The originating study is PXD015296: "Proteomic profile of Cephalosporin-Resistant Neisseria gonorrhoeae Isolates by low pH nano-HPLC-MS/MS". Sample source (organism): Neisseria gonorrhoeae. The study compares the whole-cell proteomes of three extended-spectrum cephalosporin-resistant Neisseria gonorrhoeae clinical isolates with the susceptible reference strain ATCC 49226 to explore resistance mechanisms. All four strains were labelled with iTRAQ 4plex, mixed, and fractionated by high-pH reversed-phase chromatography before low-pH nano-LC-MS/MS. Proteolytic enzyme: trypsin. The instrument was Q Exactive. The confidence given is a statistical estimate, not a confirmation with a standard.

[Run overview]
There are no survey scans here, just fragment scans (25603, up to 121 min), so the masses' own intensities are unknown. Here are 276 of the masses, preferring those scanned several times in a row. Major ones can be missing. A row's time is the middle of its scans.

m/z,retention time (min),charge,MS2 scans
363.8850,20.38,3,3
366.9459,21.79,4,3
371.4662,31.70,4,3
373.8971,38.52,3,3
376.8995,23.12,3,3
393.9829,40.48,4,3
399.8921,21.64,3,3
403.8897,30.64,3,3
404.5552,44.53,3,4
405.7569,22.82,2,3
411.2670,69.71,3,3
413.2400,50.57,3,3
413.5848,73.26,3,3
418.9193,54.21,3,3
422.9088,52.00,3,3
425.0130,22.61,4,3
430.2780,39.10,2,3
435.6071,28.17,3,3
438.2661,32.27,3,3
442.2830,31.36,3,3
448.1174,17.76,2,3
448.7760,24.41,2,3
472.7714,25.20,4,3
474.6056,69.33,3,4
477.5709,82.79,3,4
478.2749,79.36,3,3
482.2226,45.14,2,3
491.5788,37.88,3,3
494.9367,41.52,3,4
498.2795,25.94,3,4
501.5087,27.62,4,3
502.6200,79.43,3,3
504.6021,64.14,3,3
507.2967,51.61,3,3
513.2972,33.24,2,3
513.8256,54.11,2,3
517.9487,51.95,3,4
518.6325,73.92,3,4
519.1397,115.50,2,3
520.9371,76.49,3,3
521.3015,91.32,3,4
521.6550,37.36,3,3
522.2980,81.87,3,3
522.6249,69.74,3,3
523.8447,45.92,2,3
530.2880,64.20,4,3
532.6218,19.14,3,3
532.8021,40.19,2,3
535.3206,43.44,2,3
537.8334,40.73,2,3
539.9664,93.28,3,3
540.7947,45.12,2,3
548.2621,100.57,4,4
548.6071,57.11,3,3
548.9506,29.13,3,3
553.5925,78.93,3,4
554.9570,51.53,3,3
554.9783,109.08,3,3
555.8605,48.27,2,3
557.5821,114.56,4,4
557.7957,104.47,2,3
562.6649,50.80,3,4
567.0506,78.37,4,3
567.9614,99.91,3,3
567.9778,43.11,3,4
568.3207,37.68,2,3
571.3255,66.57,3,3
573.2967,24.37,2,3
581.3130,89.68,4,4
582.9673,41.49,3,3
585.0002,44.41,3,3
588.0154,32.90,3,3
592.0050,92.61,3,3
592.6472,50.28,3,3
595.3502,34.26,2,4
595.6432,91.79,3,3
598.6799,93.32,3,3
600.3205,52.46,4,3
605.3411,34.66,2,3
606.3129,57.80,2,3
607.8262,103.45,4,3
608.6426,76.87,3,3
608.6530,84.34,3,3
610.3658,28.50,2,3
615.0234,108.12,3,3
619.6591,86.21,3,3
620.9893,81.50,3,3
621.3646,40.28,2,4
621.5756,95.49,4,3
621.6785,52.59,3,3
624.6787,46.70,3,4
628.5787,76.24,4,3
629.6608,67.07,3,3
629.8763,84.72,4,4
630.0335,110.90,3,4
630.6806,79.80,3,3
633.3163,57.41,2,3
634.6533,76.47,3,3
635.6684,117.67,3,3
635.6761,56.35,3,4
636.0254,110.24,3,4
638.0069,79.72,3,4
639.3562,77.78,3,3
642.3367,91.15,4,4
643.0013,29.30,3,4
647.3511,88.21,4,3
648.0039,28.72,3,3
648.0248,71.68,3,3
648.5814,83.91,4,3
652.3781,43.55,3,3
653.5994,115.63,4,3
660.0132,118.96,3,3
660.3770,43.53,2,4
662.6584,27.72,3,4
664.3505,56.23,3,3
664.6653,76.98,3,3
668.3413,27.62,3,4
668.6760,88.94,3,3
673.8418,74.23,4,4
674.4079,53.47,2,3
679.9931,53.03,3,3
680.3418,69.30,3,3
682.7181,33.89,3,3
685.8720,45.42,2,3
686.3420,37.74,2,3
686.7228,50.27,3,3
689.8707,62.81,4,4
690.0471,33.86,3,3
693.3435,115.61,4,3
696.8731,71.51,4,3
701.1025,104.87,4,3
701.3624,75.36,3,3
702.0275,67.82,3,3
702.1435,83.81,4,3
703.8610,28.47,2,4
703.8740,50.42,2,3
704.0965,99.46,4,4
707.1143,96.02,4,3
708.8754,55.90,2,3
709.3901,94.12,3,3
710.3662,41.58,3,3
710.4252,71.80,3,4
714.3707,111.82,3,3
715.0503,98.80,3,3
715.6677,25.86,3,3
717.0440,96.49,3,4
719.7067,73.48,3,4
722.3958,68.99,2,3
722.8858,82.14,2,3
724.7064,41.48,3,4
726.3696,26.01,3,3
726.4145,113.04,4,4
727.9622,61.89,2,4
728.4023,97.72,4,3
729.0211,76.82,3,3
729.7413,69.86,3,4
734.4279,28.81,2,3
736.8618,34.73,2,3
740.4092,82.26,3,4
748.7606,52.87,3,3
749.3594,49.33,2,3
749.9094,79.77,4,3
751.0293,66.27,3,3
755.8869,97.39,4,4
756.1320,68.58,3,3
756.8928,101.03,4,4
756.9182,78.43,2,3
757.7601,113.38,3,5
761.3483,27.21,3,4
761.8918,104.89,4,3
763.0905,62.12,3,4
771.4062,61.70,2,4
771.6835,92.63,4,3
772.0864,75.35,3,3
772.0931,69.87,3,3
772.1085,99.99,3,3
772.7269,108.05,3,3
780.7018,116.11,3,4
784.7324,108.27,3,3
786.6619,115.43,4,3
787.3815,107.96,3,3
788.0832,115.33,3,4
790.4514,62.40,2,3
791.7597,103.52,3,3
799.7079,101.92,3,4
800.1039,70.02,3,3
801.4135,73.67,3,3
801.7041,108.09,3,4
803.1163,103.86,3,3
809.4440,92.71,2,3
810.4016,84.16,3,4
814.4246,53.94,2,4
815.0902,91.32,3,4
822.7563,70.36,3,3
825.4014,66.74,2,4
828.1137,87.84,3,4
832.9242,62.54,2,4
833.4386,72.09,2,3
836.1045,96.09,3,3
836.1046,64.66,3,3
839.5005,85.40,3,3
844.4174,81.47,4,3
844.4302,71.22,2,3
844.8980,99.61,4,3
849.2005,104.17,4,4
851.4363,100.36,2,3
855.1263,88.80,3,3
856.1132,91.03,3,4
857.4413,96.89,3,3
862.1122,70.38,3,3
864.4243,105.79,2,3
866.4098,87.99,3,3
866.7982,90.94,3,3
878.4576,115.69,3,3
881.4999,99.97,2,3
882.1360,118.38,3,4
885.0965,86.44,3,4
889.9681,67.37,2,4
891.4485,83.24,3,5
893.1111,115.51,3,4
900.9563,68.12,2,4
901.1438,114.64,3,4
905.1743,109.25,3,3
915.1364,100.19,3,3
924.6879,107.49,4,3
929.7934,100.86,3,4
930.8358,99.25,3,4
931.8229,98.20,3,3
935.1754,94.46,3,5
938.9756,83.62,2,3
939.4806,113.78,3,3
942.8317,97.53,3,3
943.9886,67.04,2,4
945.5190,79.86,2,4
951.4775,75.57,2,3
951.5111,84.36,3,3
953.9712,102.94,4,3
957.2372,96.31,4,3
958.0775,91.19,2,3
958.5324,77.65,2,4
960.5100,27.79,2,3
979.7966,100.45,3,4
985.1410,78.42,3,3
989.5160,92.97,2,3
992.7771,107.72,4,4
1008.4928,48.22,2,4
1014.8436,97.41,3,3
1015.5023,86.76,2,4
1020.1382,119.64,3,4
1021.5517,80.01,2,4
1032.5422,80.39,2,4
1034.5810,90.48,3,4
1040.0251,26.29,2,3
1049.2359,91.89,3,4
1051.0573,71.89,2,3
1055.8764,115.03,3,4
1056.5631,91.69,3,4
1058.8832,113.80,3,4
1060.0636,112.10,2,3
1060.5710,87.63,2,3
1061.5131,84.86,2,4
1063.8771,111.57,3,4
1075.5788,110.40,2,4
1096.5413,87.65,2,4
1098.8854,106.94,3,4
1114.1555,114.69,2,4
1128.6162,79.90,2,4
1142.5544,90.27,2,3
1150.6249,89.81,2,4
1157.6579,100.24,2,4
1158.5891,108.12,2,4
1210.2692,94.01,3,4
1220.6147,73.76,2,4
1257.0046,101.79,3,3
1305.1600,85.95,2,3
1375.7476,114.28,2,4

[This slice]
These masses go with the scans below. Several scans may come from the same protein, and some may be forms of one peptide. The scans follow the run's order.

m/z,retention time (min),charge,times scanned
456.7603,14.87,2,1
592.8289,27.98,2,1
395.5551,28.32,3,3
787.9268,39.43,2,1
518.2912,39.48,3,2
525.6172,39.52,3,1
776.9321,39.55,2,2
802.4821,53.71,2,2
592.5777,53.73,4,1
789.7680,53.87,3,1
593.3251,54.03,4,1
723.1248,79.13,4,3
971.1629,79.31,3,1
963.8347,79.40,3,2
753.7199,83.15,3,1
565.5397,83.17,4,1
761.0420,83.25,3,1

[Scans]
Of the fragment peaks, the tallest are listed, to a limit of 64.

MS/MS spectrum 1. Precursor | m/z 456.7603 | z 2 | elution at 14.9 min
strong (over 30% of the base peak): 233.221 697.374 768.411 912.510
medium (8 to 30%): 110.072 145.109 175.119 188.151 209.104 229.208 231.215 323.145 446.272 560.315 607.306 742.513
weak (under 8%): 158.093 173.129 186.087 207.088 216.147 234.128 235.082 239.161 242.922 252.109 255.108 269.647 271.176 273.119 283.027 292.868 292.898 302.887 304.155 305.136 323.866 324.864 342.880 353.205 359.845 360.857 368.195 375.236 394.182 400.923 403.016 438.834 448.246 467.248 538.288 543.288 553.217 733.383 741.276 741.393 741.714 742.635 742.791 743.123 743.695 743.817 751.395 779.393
Sequences that fit: {"(itraq4)-AHNASLR": "99%"}
From: Small ribosomal subunit protein bS20 (rpsT, Q5F6Q6)
Annotation: 175.119: y1; 375.236: y3; 446.272: y4; 560.315: y5; 697.374: y6; 216.147: b1; 353.205: b2; 467.248: b3; 538.288: b4; 269.647: b4++; 158.093: y1-NH3; 271.176: y2-NH3; 543.288: y5-NH3; 607.306: b5-H2O; 304.155: b5-H2O++; 188.151: a1; 448.246: precursor-NH3++; 912.510: precursor; 255.108: int. NAS-H2O; 273.119: int. NAS; 323.145: int. HNA; 110.072: imm. H; 145.109: tag ion

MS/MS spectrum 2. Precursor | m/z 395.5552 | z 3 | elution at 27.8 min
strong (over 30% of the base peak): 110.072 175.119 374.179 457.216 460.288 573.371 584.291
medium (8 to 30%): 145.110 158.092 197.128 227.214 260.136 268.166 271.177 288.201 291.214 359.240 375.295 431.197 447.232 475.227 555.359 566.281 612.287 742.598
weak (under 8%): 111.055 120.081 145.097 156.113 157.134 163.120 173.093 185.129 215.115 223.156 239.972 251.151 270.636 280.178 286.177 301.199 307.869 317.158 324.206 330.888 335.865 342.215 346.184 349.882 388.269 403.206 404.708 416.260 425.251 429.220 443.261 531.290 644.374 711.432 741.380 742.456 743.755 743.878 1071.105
Sequences that fit: {"(itraq4)-DGGTHLTALR": "99%"}
From: DNA gyrase subunit B (gyrB, Q5F5Z6)
Annotation: 175.119: y1; 288.201: y2; 359.240: y3; 460.288: y4; 573.371: y5; 260.136: b1; 317.158: b2; 374.179: b3; 475.227: b4; 612.287: b5; 158.092: y1-NH3; 271.177: y2-NH3; 342.215: y3-NH3; 443.261: y4-NH3; 555.359: y5-H2O; 457.216: b4-H2O; 404.708: b7-H2O++; 346.184: a3; 447.232: a4; 584.291: a5; 145.097: int. TA-CO; 157.134: int. AL-CO; 173.093: int. TA; 185.129: int. AL; 223.156: int. HL-CO; 251.151: int. HL; 268.166: int. LTA-H2O; 286.177: int. LTA; 110.072: imm. H; 145.110: tag ion

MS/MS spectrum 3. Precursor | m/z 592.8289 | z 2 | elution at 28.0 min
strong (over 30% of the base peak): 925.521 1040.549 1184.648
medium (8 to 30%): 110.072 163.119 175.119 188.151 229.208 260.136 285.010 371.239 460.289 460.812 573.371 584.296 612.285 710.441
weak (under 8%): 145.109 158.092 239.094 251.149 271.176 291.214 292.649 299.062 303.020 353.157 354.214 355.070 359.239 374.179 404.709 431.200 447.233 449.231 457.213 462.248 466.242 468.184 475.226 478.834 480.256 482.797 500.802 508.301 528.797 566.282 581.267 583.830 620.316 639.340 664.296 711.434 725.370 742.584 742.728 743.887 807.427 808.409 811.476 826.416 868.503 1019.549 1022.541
The same neutral mass as scan 2, at another charge and at about the same time. The peaks in common include scan 2's b1, b3, b4, b5, y1, y3, y4 and y5.
Sequences that fit: {"(itraq4)-DGGTHLTALR": "99%"}
From: DNA gyrase subunit B (gyrB, Q5F5Z6)
Annotation: 175.119: y1; 359.239: y3; 460.289: y4; 573.371: y5; 811.476: y7; 868.503: y8; 925.521: y9; 260.136: b1; 374.179: b3; 475.226: b4; 612.285: b5; 725.370: b6; 826.416: b7; 449.231: b8++; 158.092: y1-NH3; 271.176: y2-NH3; 457.213: b4-H2O; 808.409: b7-H2O; 404.709: b7-H2O++; 447.233: a4; 1184.648: precursor; 353.157: int. GGTH; 110.072: imm. H; 145.109: tag ion

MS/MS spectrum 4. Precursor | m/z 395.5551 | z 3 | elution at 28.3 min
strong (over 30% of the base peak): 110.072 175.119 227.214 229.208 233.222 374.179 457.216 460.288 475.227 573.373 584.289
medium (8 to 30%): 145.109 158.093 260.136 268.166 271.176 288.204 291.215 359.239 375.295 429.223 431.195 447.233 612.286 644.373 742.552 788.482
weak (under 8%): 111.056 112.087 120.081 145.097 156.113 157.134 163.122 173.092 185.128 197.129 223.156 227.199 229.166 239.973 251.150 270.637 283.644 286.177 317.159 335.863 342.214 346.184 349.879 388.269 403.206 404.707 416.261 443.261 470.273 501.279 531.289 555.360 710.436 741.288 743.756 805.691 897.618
Same neutral mass as scan 3, at another charge and at about the same time. The peaks in common include scan 3's b1, b3, b4, b5, y1, y3, y4 and y5.
Sequences that fit: {"(itraq4)-DGGTHLTALR": "99%"}
From: DNA gyrase subunit B (gyrB, Q5F5Z6)
Annotation: 175.119: y1; 288.204: y2; 359.239: y3; 460.288: y4; 573.373: y5; 710.436: y6; 260.136: b1; 317.159: b2; 374.179: b3; 475.227: b4; 612.286: b5; 158.093: y1-NH3; 271.176: y2-NH3; 342.214: y3-NH3; 443.261: y4-NH3; 555.360: y5-H2O; 457.216: b4-H2O; 404.707: b7-H2O++; 346.184: a3; 447.233: a4; 584.289: a5; 145.097: int. TA-CO; 157.134: int. AL-CO; 173.092: int. TA; 185.128: int. AL; 223.156: int. HL-CO; 251.150: int. HL; 268.166: int. LTA-H2O; 286.177: int. LTA; 110.072: imm. H; 112.087: imm. R-NH3; 145.109: tag ion

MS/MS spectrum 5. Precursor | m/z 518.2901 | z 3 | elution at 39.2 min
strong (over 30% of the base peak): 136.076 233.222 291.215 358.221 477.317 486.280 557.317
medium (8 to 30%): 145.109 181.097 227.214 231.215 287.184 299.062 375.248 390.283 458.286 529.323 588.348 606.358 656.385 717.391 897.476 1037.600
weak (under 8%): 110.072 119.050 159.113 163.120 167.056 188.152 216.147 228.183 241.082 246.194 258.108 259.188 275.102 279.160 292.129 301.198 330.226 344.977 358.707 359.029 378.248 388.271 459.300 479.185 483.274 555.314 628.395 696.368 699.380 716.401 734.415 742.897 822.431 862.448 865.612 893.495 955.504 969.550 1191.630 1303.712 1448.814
Sequences that fit: {"(itraq4)-AAAQAVYQESVK(itraq4)": "99%"}
From: Small ribosomal subunit protein bS20 (rpsT, Q5F6Q6)
Annotation: 291.215: y1; 390.283: y2; 477.317: y3; 606.358: y4; 734.415: y5; 897.476: y6; 216.147: b1; 287.184: b2; 358.221: b3; 486.280: b4; 557.317: b5; 656.385: b6; 459.300: y3-H2O; 588.348: y4-H2O; 716.401: y5-H2O; 717.391: y5-NH3; 358.707: y5-H2O++; 188.152: a1; 259.188: a2; 330.226: a3; 458.286: a4; 529.323: a5; 258.108: int. QE; 292.129: int. YQ; 136.076: imm. Y; 145.109: tag ion

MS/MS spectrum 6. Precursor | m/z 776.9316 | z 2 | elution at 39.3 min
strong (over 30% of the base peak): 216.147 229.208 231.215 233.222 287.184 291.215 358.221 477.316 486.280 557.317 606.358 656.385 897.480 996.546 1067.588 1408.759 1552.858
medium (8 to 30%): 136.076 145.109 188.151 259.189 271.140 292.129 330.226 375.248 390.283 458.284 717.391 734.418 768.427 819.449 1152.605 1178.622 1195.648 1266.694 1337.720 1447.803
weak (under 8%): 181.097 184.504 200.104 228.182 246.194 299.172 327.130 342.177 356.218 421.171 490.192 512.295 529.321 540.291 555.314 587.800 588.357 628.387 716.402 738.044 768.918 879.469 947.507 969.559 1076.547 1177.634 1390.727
The same neutral mass as scan 5, in a different charge state and at about the same time. Shared peaks include scan 5's b5, b6, y1, y2, y3, y4, y5 and y6.
Sequences that fit: {"(itraq4)-AAAQAVYQESVK(itraq4)": "99%"}
From: Small ribosomal subunit protein bS20 (rpsT, Q5F6Q6)
Annotation: 291.215: y1; 390.283: y2; 477.316: y3; 606.358: y4; 734.418: y5; 897.480: y6; 996.546: y7; 1067.588: y8; 1195.648: y9; 1337.720: y11; 216.147: b1; 287.184: b2; 358.221: b3; 486.280: b4; 557.317: b5; 656.385: b6; 819.449: b7; 947.507: b8; 1076.547: b9; 716.402: y5-H2O; 717.391: y5-NH3; 879.469: y6-H2O; 1177.634: y9-H2O; 1178.622: y9-NH3; 540.291: b5-NH3; 188.151: a1; 259.189: a2; 330.226: a3; 458.284: a4; 529.321: a5; 628.387: a6; 768.427: precursor-NH3++; 1552.858: precursor; 200.104: int. AQ; 271.140: int. AAQ; 292.129: int. YQ; 299.172: int. QAV; 342.177: int. AAQA; 421.171: int. YQE; 136.076: imm. Y; 145.109: tag ion

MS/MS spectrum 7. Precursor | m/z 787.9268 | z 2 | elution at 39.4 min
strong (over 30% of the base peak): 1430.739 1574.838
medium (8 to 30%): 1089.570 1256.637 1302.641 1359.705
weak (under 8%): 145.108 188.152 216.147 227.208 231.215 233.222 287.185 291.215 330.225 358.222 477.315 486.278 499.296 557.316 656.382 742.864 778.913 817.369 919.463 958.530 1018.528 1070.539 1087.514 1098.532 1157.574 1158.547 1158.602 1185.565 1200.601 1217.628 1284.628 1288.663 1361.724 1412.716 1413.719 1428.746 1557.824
Against scan 6, this peptide measures about 21.99 Da heavier. Recurring here: scan 6's b1, b2, b3, b4, b5, b6, y1 and y3. Shifted by that mass: scan 6's b9 to 1098.532, y6 to 919.463, y7 to 1018.528, y8 to 1089.570, y9 to 1217.628.
Sequences that fit: {"(itraq4)-AAAQAVYQESVK(itraq4) + a sodium ion in place of a proton (+21.982 Da) (site open)": "90%"}
From: Small ribosomal subunit protein bS20 (rpsT, Q5F6Q6)
Annotation: 291.215: y1; 477.315: y3; 919.463: y6; 1018.528: y7; 1089.570: y8; 1217.628: y9; 1288.663: y10; 1359.705: y11; 216.147: b1; 287.185: b2; 358.222: b3; 486.278: b4; 557.316: b5; 656.382: b6; 1098.532: b9; 1185.565: b10; 1284.628: b11; 1200.601: y9-NH3; 188.152: a1; 330.225: a3; 1070.539: a9; 1157.574: a10; 1256.637: a11; 778.913: precursor-H2O++; 1574.838: precursor; 145.108: tag ion

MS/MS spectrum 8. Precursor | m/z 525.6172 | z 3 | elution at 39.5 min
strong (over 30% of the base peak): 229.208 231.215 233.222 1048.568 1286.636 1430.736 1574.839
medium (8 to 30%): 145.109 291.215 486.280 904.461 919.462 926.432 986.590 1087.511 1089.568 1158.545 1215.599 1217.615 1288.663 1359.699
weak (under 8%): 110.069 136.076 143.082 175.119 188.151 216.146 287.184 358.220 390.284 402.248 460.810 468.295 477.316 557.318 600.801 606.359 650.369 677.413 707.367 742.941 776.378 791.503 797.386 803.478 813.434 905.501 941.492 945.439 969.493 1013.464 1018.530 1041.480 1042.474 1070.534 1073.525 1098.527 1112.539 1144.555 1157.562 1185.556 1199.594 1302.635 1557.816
The same neutral mass and time as scan 7, whose b10, y3, y6, y7, y8, y9, y10 and y11 are here too. So this is probably the same peptide, although on its own this scan gives no match.
Sequences that fit: not identified

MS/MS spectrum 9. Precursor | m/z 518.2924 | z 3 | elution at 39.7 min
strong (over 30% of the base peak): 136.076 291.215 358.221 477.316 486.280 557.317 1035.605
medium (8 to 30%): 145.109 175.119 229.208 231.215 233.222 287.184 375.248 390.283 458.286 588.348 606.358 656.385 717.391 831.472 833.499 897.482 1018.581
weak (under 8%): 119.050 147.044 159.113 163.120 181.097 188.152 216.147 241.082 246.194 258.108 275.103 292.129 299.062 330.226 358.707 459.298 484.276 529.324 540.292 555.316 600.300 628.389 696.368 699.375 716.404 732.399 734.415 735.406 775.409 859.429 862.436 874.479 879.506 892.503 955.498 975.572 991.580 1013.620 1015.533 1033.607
Same neutral mass as scan 6, at another charge and at about the same time. Recurring here: scan 6's b5, b6, y1, y2, y3, y4, y5 and y6.
Sequences that fit: {"(itraq4)-AAAQAVYQESVK(itraq4)": "99%"}
From: Small ribosomal subunit protein bS20 (rpsT, Q5F6Q6)
Annotation: 291.215: y1; 390.283: y2; 477.316: y3; 606.358: y4; 734.415: y5; 897.482: y6; 216.147: b1; 287.184: b2; 358.221: b3; 486.280: b4; 557.317: b5; 656.385: b6; 588.348: y4-H2O; 716.404: y5-H2O; 717.391: y5-NH3; 358.707: y5-H2O++; 540.292: b5-NH3; 188.152: a1; 330.226: a3; 458.286: a4; 529.324: a5; 628.389: a6; 258.108: int. QE; 292.129: int. YQ; 136.076: imm. Y; 145.109: tag ion

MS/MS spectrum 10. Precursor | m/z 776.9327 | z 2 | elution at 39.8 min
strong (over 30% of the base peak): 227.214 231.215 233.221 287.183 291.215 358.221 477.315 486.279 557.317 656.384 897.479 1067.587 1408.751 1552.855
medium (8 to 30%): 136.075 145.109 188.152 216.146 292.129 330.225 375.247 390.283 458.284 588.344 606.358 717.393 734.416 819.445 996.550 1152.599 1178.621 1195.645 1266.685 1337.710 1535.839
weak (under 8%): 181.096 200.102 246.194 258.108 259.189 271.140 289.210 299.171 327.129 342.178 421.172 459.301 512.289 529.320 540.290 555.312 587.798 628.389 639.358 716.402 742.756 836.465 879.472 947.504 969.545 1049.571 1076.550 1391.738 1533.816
The same precursor as scan 6. The peaks in common include scan 6's y3, y4, y5, y6, y7, y8, y9 and y11.
Sequences that fit: {"(itraq4)-AAAQAVYQESVK(itraq4)": "99%"}
From: Small ribosomal subunit protein bS20 (rpsT, Q5F6Q6)
Annotation: 291.215: y1; 390.283: y2; 477.315: y3; 606.358: y4; 734.416: y5; 897.479: y6; 996.550: y7; 1067.587: y8; 1195.645: y9; 1266.685: y10; 1337.710: y11; 216.146: b1; 287.183: b2; 358.221: b3; 486.279: b4; 557.317: b5; 656.384: b6; 819.445: b7; 947.504: b8; 1076.550: b9; 459.301: y3-H2O; 588.344: y4-H2O; 716.402: y5-H2O; 717.393: y5-NH3; 879.472: y6-H2O; 1049.571: y8-H2O; 1178.621: y9-NH3; 540.290: b5-NH3; 639.358: b6-NH3; 188.152: a1; 259.189: a2; 330.225: a3; 458.284: a4; 529.320: a5; 628.389: a6; 1552.855: precursor; 200.102: int. AQ; 258.108: int. QE; 271.140: int. AAQ; 292.129: int. YQ; 299.171: int. QAV; 342.178: int. AAQA; 421.172: int. YQE; 136.075: imm. Y; 145.109: tag ion

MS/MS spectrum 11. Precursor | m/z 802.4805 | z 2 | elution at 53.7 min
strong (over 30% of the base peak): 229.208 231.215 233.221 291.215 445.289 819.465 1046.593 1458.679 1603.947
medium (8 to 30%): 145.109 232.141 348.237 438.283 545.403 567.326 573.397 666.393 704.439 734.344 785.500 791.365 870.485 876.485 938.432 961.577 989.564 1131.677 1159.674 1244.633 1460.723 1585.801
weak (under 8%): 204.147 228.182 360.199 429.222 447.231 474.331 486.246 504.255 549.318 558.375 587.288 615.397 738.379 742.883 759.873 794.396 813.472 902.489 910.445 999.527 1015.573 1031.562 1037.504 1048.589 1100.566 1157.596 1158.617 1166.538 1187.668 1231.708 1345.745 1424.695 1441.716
Sequences that fit: {"(itraq4)-K(itraq4)GVMDGLGLPGK(itraq4)": "99%"}
From: DNA gyrase subunit B (gyrB, Q5F5Z6)
Annotation: 291.215: y1; 348.237: y2; 445.289: y3; 558.375: y4; 615.397: y5; 785.500: y7; 1031.562: y9; 1187.668: y11; 474.331: b2; 573.397: b3; 704.439: b4; 819.465: b5; 876.485: b6; 989.564: b7; 1046.593: b8; 1159.674: b9; 545.403: a3; 961.577: a7; 1131.677: a9; 145.109: tag ion
Likely interfering peptide: (itraq4)-SQSGTEGFVEFK(itraq4), 2+, precursor 802.41. Ions: 360.199: b2; 438.283: y2; 447.231: b3; 504.255: b4; 567.326: y3; 666.393: y4; 734.344: b6; 791.365: b7; 870.485: y6; 938.432: b8; 999.527: y7; 1037.504: b9; 1157.596: y9; 1166.538: b10; 1244.633: y10

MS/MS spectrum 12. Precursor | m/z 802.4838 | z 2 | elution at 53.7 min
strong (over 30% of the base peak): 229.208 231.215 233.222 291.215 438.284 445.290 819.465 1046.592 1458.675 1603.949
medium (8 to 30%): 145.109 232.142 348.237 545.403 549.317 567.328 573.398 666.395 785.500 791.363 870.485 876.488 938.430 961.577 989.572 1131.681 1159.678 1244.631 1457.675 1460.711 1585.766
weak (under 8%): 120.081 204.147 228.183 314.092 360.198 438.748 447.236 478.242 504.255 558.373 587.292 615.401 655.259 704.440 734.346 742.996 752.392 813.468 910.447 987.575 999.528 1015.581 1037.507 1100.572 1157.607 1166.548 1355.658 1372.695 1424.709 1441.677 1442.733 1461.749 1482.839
The same precursor as scan 11 and at about the same time. Shared peaks include that scan's b8, b9, y1, y2, y3, y4, y5 and y7.
Sequences that fit: {"(itraq4)-K(itraq4)GVMDGLGLPGK(itraq4)": "99%"}
From: DNA gyrase subunit B (gyrB, Q5F5Z6)
Annotation: 291.215: y1; 348.237: y2; 445.290: y3; 558.373: y4; 615.401: y5; 785.500: y7; 573.398: b3; 704.440: b4; 819.465: b5; 876.488: b6; 438.748: b6++; 989.572: b7; 1046.592: b8; 1159.678: b9; 545.403: a3; 961.577: a7; 1131.681: a9; 145.109: tag ion
Likely interfering peptide: (itraq4)-SQSGTEGFVEFK(itraq4), 2+, precursor 802.41. Ions: 360.198: b2; 438.284: y2; 447.236: b3; 504.255: b4; 567.328: y3; 666.395: y4; 734.346: b6; 791.363: b7; 813.468: y5; 870.485: y6; 938.430: b8; 999.528: y7; 1037.507: b9; 1100.572: y8; 1166.548: b10; 1244.631: y10; 1372.695: y11

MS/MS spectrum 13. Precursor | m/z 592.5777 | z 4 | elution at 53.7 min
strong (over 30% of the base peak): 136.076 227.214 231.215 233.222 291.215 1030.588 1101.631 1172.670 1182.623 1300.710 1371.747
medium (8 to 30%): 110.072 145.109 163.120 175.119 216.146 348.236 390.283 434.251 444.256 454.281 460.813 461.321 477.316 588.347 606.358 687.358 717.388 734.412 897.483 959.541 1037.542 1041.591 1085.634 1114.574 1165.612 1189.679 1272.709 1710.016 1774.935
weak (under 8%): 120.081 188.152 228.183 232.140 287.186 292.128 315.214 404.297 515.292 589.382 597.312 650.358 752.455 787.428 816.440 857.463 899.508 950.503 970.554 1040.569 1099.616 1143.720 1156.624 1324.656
Against scan 9, this peptide measures about 814.43 Da heavier. Shared peaks include scan 9's b1, y1, y2, y3, y4, y5 and y6. Shifted by that mass: that scan's b4 to 1300.710 (b11 here), b5 to 1371.747 (b12 here).
Sequences that fit: {"(itraq4)-AVEAGDK(itraq4)AAAQAVYQESVK(itraq4)": "99%"}
From: Small ribosomal subunit protein bS20 (rpsT, Q5F6Q6)
Annotation: 291.215: y1; 390.283: y2; 477.316: y3; 606.358: y4; 734.412: y5; 897.483: y6; 216.146: b1; 315.214: b2; 444.256: b3; 515.292: b4; 959.541: b7; 1300.710: b11; 1371.747: b12; 588.347: y4-H2O; 717.388: y5-NH3; 188.152: a1; 1272.709: a11; 292.128: int. YQ; 136.076: imm. Y; 145.109: tag ion
Likely interfering peptide: (itraq4)-AAFYQLGK(itraq4), 2+, precursor 593.35. Ions: 287.186: b2; 348.236: y2; 434.251: b3; 461.321: y3; 589.382: y4; 597.312: b4; 899.508: y6; 970.554: y7

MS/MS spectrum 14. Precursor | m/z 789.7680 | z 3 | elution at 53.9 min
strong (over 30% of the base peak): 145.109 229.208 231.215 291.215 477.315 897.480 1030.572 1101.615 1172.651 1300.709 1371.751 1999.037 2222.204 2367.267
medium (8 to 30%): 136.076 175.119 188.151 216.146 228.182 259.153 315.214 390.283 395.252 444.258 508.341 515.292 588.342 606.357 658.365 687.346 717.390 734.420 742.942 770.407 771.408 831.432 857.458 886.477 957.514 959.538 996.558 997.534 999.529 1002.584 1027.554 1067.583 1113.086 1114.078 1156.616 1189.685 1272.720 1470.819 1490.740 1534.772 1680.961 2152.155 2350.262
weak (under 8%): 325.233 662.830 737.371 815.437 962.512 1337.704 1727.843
Same neutral mass as scan 13, at another charge and at about the same time. Recurring here: that scan's b11, b12, y1, y2, y3, y4, y5 and y6.
Sequences that fit: {"(itraq4)-AVEAGDK(itraq4)AAAQAVYQESVK(itraq4)": "99%"}
From: Small ribosomal subunit protein bS20 (rpsT, Q5F6Q6)
Annotation: 291.215: y1; 390.283: y2; 477.315: y3; 606.357: y4; 734.420: y5; 897.480: y6; 996.558: y7; 1067.583: y8; 1337.704: y11; 1680.961: y13; 962.512: y16++; 2152.155: y18; 216.146: b1; 315.214: b2; 444.258: b3; 515.292: b4; 687.346: b6; 959.538: b7; 1030.572: b8; 1101.615: b9; 1172.651: b10; 1300.709: b11; 1371.751: b12; 1470.819: b13; 588.342: y4-H2O; 717.390: y5-NH3; 188.151: a1; 1002.584: a8; 1272.720: a11; 136.076: imm. Y; 145.109: tag ion

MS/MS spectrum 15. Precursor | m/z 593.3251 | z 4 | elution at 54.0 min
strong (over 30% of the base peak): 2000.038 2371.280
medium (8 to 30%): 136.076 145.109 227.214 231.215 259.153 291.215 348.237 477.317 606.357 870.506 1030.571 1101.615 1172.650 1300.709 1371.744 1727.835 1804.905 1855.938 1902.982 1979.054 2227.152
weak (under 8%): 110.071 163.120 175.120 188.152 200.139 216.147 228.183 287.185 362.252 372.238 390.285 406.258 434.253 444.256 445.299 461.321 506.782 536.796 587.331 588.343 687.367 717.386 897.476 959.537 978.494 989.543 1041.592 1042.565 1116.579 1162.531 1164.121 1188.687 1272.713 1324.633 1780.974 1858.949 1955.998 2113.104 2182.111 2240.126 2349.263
Sequences that fit: {"(itraq4)-AVEAGDK(itraq4)AAAQAVYQESVK(itraq4) isolated at M+3": "75%", "(itraq4)-AVEAGDK(itraq4)AAAQAVYQ(deam)ESVK(itraq4) isolated at M+2": "5%", "(itraq4)-AVEAGDK(itraq4)AAAQ(deam)AVYQESVK(itraq4) isolated at M+2": "5%"}
Deamidation and a 13C precursor both add about 1 Da.
From: Small ribosomal subunit protein bS20 (rpsT, Q5F6Q6)
Annotation (best match): 291.215: y1; 390.285: y2; 477.317: y3; 606.357: y4; 897.476: y6; 216.147: b1; 444.256: b3; 959.537: b7; 1030.571: b8; 1101.615: b9; 1172.650: b10; 1300.709: b11; 1371.744: b12; 588.343: y4-H2O; 717.386: y5-NH3; 506.782: b8-H2O++; 188.152: a1; 1272.713: a11; 136.076: imm. Y; 145.109: tag ion

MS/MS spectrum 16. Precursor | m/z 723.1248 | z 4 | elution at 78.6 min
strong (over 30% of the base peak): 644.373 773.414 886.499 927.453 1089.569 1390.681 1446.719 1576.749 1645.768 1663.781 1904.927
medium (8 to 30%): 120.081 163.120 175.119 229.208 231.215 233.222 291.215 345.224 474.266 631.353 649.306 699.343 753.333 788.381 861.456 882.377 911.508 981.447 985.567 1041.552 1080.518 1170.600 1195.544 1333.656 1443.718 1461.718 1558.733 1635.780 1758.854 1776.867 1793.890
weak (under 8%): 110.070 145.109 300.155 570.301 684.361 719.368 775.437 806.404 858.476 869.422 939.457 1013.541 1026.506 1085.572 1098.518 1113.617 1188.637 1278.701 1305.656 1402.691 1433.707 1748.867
Sequences that fit: {"(itraq4)-TEQK(itraq4)HEEYGADSIQVLEGLEAVR": "99%"}
From: DNA gyrase subunit B (gyrB, Q5F5Z6)
Annotation: 175.119: y1; 345.224: y3; 474.266: y4; 644.373: y6; 773.414: y7; 886.499: y8; 985.567: y9; 1113.617: y10; 1041.552: b6; 1170.600: b7; 1333.656: b8; 1390.681: b9; 1461.718: b10; 1576.749: b11; 1663.781: b12; 1776.867: b13; 1904.927: b14; 1443.718: b10-H2O; 1558.733: b11-H2O; 1645.768: b12-H2O; 1758.854: b13-H2O; 1635.780: a12; 1748.867: a13; 300.155: int. LEG; 110.070: imm. H; 145.109: tag ion

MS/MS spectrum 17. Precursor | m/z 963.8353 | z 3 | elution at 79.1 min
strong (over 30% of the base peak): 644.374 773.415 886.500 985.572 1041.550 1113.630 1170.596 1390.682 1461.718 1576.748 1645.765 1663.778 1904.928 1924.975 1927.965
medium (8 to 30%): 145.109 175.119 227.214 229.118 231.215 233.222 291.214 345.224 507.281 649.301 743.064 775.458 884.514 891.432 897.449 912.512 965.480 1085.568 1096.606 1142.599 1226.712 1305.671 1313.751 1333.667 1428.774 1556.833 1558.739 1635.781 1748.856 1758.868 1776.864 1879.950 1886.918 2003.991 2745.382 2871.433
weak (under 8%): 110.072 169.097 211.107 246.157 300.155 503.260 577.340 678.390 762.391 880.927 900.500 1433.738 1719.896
The same neutral mass as scan 16, at another charge and at about the same time. Shared peaks include that scan's b14, y1, y3, y6, y7, y8, y9 and y10.
Sequences that fit: {"(itraq4)-TEQK(itraq4)HEEYGADSIQVLEGLEAVR": "99%"}
From: DNA gyrase subunit B (gyrB, Q5F5Z6)
Annotation: 175.119: y1; 345.224: y3; 644.374: y6; 773.415: y7; 886.500: y8; 985.572: y9; 1113.630: y10; 1226.712: y11; 1313.751: y12; 1428.774: y13; 1556.833: y15; 1719.896: y16; 246.157: b1; 503.260: b3; 775.458: b4; 912.512: b5; 1041.550: b6; 1170.596: b7; 1333.667: b8; 1390.682: b9; 1461.718: b10; 1576.748: b11; 1663.778: b12; 1776.864: b13; 1904.928: b14; 2003.991: b15; 1096.606: y10-NH3; 1558.739: b11-H2O; 1645.765: b12-H2O; 1758.868: b13-H2O; 1886.918: b14-H2O; 1142.599: a7; 1305.671: a8; 1635.781: a12; 300.155: int. LEG; 110.072: imm. H; 145.109: tag ion

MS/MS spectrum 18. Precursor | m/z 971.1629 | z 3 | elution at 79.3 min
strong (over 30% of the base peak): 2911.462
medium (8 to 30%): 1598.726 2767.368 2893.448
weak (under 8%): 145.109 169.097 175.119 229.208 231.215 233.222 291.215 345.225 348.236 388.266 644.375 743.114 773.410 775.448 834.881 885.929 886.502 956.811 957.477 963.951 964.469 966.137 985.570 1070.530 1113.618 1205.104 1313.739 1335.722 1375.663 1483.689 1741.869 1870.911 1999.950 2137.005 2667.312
Against scan 17, this peptide measures about 21.98 Da heavier. Shared peaks include scan 17's y1, y3, y6, y7, y8, y9, y10 and y12. Shifted by that mass: scan 17's b11 to 1598.726, y16 to 1741.869.
Sequences that fit: {"(itraq4)-TEQK(itraq4)HEEYGADSIQVLEGLEAVR, carrying a sodium ion in place of a proton (+21.982 Da) at an undetermined site": "90%"}
From: DNA gyrase subunit B (gyrB, Q5F5Z6)
Annotation: 175.119: y1; 345.225: y3; 644.375: y6; 773.410: y7; 886.502: y8; 985.570: y9; 1113.618: y10; 1313.739: y12; 1741.869: y16; 1870.911: y17; 1999.950: y18; 2137.005: y19; 1205.104: y20++; 775.448: b4; 1598.726: b11; 963.951: b14++; 834.881: b12-NH3++; 2911.462: precursor; 145.109: tag ion

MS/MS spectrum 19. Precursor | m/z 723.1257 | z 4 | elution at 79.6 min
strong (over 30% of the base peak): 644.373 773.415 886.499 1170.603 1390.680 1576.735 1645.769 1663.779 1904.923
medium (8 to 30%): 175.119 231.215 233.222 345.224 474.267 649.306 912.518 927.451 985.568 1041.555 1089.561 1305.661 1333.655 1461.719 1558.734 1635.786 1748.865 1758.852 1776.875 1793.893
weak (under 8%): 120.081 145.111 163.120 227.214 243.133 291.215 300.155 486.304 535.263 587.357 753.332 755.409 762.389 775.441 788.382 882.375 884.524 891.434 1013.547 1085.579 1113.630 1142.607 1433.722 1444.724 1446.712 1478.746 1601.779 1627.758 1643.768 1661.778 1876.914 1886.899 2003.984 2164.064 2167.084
Same precursor as scan 16. The peaks in common include that scan's y1, y3, y4, y6, y7, y8, y9 and y10.
Sequences that fit: {"(itraq4)-TEQK(itraq4)HEEYGADSIQVLEGLEAVR": "99%"}
From: DNA gyrase subunit B (gyrB, Q5F5Z6)
Annotation: 175.119: y1; 345.224: y3; 474.267: y4; 587.357: y5; 644.373: y6; 773.415: y7; 886.499: y8; 985.568: y9; 1113.630: y10; 912.518: b5; 1041.555: b6; 1170.603: b7; 1333.655: b8; 1390.680: b9; 1461.719: b10; 1576.735: b11; 1663.779: b12; 1776.875: b13; 1904.923: b14; 2003.984: b15; 755.409: y7-H2O; 1558.734: b11-H2O; 1645.769: b12-H2O; 1758.852: b13-H2O; 1886.899: b14-H2O; 884.524: a5; 1142.607: a7; 1305.661: a8; 1433.722: a10; 1635.786: a12; 1748.865: a13; 243.133: int. LE; 300.155: int. LEG; 145.111: tag ion

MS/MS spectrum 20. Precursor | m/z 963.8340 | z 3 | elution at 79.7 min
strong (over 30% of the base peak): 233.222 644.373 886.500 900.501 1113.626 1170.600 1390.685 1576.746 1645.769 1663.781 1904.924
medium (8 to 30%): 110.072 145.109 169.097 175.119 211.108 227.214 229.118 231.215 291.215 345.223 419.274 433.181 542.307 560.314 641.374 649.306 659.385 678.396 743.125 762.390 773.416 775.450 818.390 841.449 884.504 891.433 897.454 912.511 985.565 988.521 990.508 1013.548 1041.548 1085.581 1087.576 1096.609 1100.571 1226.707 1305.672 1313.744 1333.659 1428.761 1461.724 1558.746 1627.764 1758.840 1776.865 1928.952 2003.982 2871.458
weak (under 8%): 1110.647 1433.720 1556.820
Same precursor as scan 17. Shared peaks include scan 17's y7, y8, y9, y10, y11, y12, y13 and y15.
Sequences that fit: {"(itraq4)-TEQK(itraq4)HEEYGADSIQVLEGLEAVR": "99%"}
From: DNA gyrase subunit B (gyrB, Q5F5Z6)
Annotation: 175.119: y1; 345.223: y3; 644.373: y6; 773.416: y7; 886.500: y8; 985.565: y9; 1113.626: y10; 1226.707: y11; 1313.744: y12; 1428.761: y13; 1556.820: y15; 775.450: b4; 912.511: b5; 1041.548: b6; 1170.600: b7; 1333.659: b8; 1390.685: b9; 1461.724: b10; 1576.746: b11; 1663.781: b12; 1776.865: b13; 1904.924: b14; 2003.982: b15; 1096.609: y10-NH3; 1558.746: b11-H2O; 1645.769: b12-H2O; 1758.840: b13-H2O; 1305.672: a8; 1433.720: a10; 110.072: imm. H; 145.109: tag ion

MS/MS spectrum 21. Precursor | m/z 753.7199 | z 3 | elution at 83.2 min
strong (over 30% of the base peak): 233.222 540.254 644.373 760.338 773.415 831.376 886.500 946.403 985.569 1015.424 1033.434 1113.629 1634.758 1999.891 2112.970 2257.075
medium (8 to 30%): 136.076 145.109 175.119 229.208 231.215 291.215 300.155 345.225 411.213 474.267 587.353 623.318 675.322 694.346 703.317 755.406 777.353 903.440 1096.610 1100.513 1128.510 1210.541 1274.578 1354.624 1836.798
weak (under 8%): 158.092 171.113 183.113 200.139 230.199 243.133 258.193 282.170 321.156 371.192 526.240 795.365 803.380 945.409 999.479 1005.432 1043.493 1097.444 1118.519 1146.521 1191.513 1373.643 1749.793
Relative to scan 16, the neutral mass is about 630.33 Da lighter. Shared peaks include scan 16's y1, y3, y4, y6, y7, y8, y9 and y10. Moved by the same mass: that scan's b6 to 411.213 (b2 here), b7 to 540.254 (b3 here), b8 to 703.317 (b4 here), b9 to 760.338 (b5 here), b10 to 831.376 (b6 here).
Sequences that fit: {"(itraq4)-HEEYGADSIQVLEGLEAVR": "99%"}
From: DNA gyrase subunit B (gyrB, Q5F5Z6)
Annotation: 175.119: y1; 345.225: y3; 474.267: y4; 587.353: y5; 644.373: y6; 773.415: y7; 886.500: y8; 985.569: y9; 1113.629: y10; 282.170: b1; 411.213: b2; 540.254: b3; 703.317: b4; 760.338: b5; 831.376: b6; 946.403: b7; 1033.434: b8; 1146.521: b9; 1274.578: b10; 1373.643: b11; 158.092: y1-NH3; 755.406: y7-H2O; 1096.610: y10-NH3; 1015.424: b8-H2O; 1128.510: b9-H2O; 675.322: a4; 803.380: a6; 1118.519: a9; 171.113: int. GL; 243.133: int. LE; 300.155: int. LEG; 371.192: int. GLEA; 136.076: imm. Y; 145.109: tag ion

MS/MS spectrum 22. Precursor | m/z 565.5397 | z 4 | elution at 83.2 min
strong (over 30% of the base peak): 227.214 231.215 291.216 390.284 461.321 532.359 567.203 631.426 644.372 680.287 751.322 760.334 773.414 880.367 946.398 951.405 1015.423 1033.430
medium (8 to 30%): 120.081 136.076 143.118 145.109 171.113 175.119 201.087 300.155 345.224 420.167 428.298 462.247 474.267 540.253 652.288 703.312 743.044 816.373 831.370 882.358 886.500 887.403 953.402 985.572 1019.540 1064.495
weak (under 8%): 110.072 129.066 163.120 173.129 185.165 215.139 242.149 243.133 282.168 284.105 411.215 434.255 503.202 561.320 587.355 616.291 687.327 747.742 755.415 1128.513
Same neutral mass as scan 21, in a different charge state and at about the same time. Shared peaks include that scan's y1, y3, y4, y5, y6, y7, y8 and y9.
Sequences that fit: {"(itraq4)-HEEYGADSIQVLEGLEAVR": "99%"}
From: DNA gyrase subunit B (gyrB, Q5F5Z6)
Annotation: 175.119: y1; 345.224: y3; 474.267: y4; 587.355: y5; 644.372: y6; 773.414: y7; 886.500: y8; 985.572: y9; 282.168: b1; 411.215: b2; 540.253: b3; 703.312: b4; 760.334: b5; 831.370: b6; 946.398: b7; 1033.430: b8; 687.327: b11++; 1015.423: b8-H2O; 1128.513: b9-H2O; 300.155: int. LEG; 110.072: imm. H; 136.076: imm. Y; 145.109: tag ion
Likely interfering peptide: (itraq4)-C(cam)DM(ox)IAEAIVAAVK(itraq4), 3+, precursor 565.64. Ions: 291.216: y1; 390.284: y2; 420.167: b2; 461.321: y3; 532.359: y4; 567.203: b3; 631.426: y5; 680.287: b4; 751.322: b5; 880.367: b6; 951.405: b7

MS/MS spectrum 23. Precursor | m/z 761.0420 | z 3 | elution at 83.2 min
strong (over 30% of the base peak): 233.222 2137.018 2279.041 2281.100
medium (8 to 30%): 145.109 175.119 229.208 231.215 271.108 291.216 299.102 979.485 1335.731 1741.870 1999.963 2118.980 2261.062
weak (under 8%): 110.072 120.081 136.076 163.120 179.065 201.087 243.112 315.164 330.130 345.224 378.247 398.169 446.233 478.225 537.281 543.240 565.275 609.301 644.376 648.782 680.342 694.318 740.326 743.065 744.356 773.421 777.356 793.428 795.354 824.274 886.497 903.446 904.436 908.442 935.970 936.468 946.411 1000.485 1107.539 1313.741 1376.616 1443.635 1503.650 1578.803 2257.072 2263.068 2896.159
Relative to scan 21, the neutral mass is about 21.97 Da heavier. Shared peaks include that scan's y1, y3, y6, y7 and y8.
Sequences that fit: {"(itraq4)-HEEYGADSIQVLEGLEAVR with a sodium ion in place of a proton (+21.982 Da); the site is not settled": "90%"}
From: DNA gyrase subunit B (gyrB, Q5F5Z6)
Annotation: 175.119: y1; 345.224: y3; 644.376: y6; 773.421: y7; 886.497: y8; 1313.741: y12; 1578.803: y15; 1741.870: y16; 935.970: y17++; 1999.963: y18; 1000.485: y18++; 648.782: b10++; 904.436: b15++; 110.072: imm. H; 136.076: imm. Y; 145.109: tag ion

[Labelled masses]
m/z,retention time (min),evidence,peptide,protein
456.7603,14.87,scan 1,(itraq4)-AHNASLR,rpsT
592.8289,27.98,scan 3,(itraq4)-DGGTHLTALR,gyrB
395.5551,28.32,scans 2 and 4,(itraq4)-DGGTHLTALR,gyrB
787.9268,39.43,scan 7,(itraq4)-AAAQAVYQESVK(itraq4) with a sodium ion in place of a proton (+21.982 Da) (unlocalised),rpsT
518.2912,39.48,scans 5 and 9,(itraq4)-AAAQAVYQESVK(itraq4),rpsT
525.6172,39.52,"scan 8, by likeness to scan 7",(itraq4)-AAAQAVYQESVK(itraq4) with a sodium ion in place of a proton (+21.982 Da); the site is not settled,rpsT
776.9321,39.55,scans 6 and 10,(itraq4)-AAAQAVYQESVK(itraq4),rpsT
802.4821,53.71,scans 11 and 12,(itraq4)-K(itraq4)GVMDGLGLPGK(itraq4),gyrB
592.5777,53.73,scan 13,(itraq4)-AVEAGDK(itraq4)AAAQAVYQESVK(itraq4),rpsT
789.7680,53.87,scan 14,(itraq4)-AVEAGDK(itraq4)AAAQAVYQESVK(itraq4),rpsT
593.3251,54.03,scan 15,(itraq4)-AVEAGDK(itraq4)AAAQAVYQESVK(itraq4) isolated at M+3 (uncertain),rpsT
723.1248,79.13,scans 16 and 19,(itraq4)-TEQK(itraq4)HEEYGADSIQVLEGLEAVR,gyrB
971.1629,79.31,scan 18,(itraq4)-TEQK(itraq4)HEEYGADSIQVLEGLEAVR with a sodium ion in place of a proton (+21.982 Da); the site is not settled,gyrB
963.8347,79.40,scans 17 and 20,(itraq4)-TEQK(itraq4)HEEYGADSIQVLEGLEAVR,gyrB
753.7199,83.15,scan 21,(itraq4)-HEEYGADSIQVLEGLEAVR,gyrB
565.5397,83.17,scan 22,(itraq4)-HEEYGADSIQVLEGLEAVR,gyrB
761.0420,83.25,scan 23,"(itraq4)-HEEYGADSIQVLEGLEAVR, carrying a sodium ion in place of a proton (+21.982 Da) at an undetermined site",gyrB

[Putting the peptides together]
- Scans 1, 5, 6, 7, 9, 10, 13, 14 and 15: 3 peptides of Small ribosomal subunit protein bS20 (rpsT, Q5F6Q6). These scans cover residues 19-25 and 38-56 of its 87 residues.
- Scans 2, 3, 4, 11, 12, 16, 17, 18, 19, 20, 21, 22 and 23: 4 peptides of DNA gyrase subunit B (gyrB, Q5F5Z6). These scans cover residues 2-24, 280-289 and 398-409 of its 796 residues.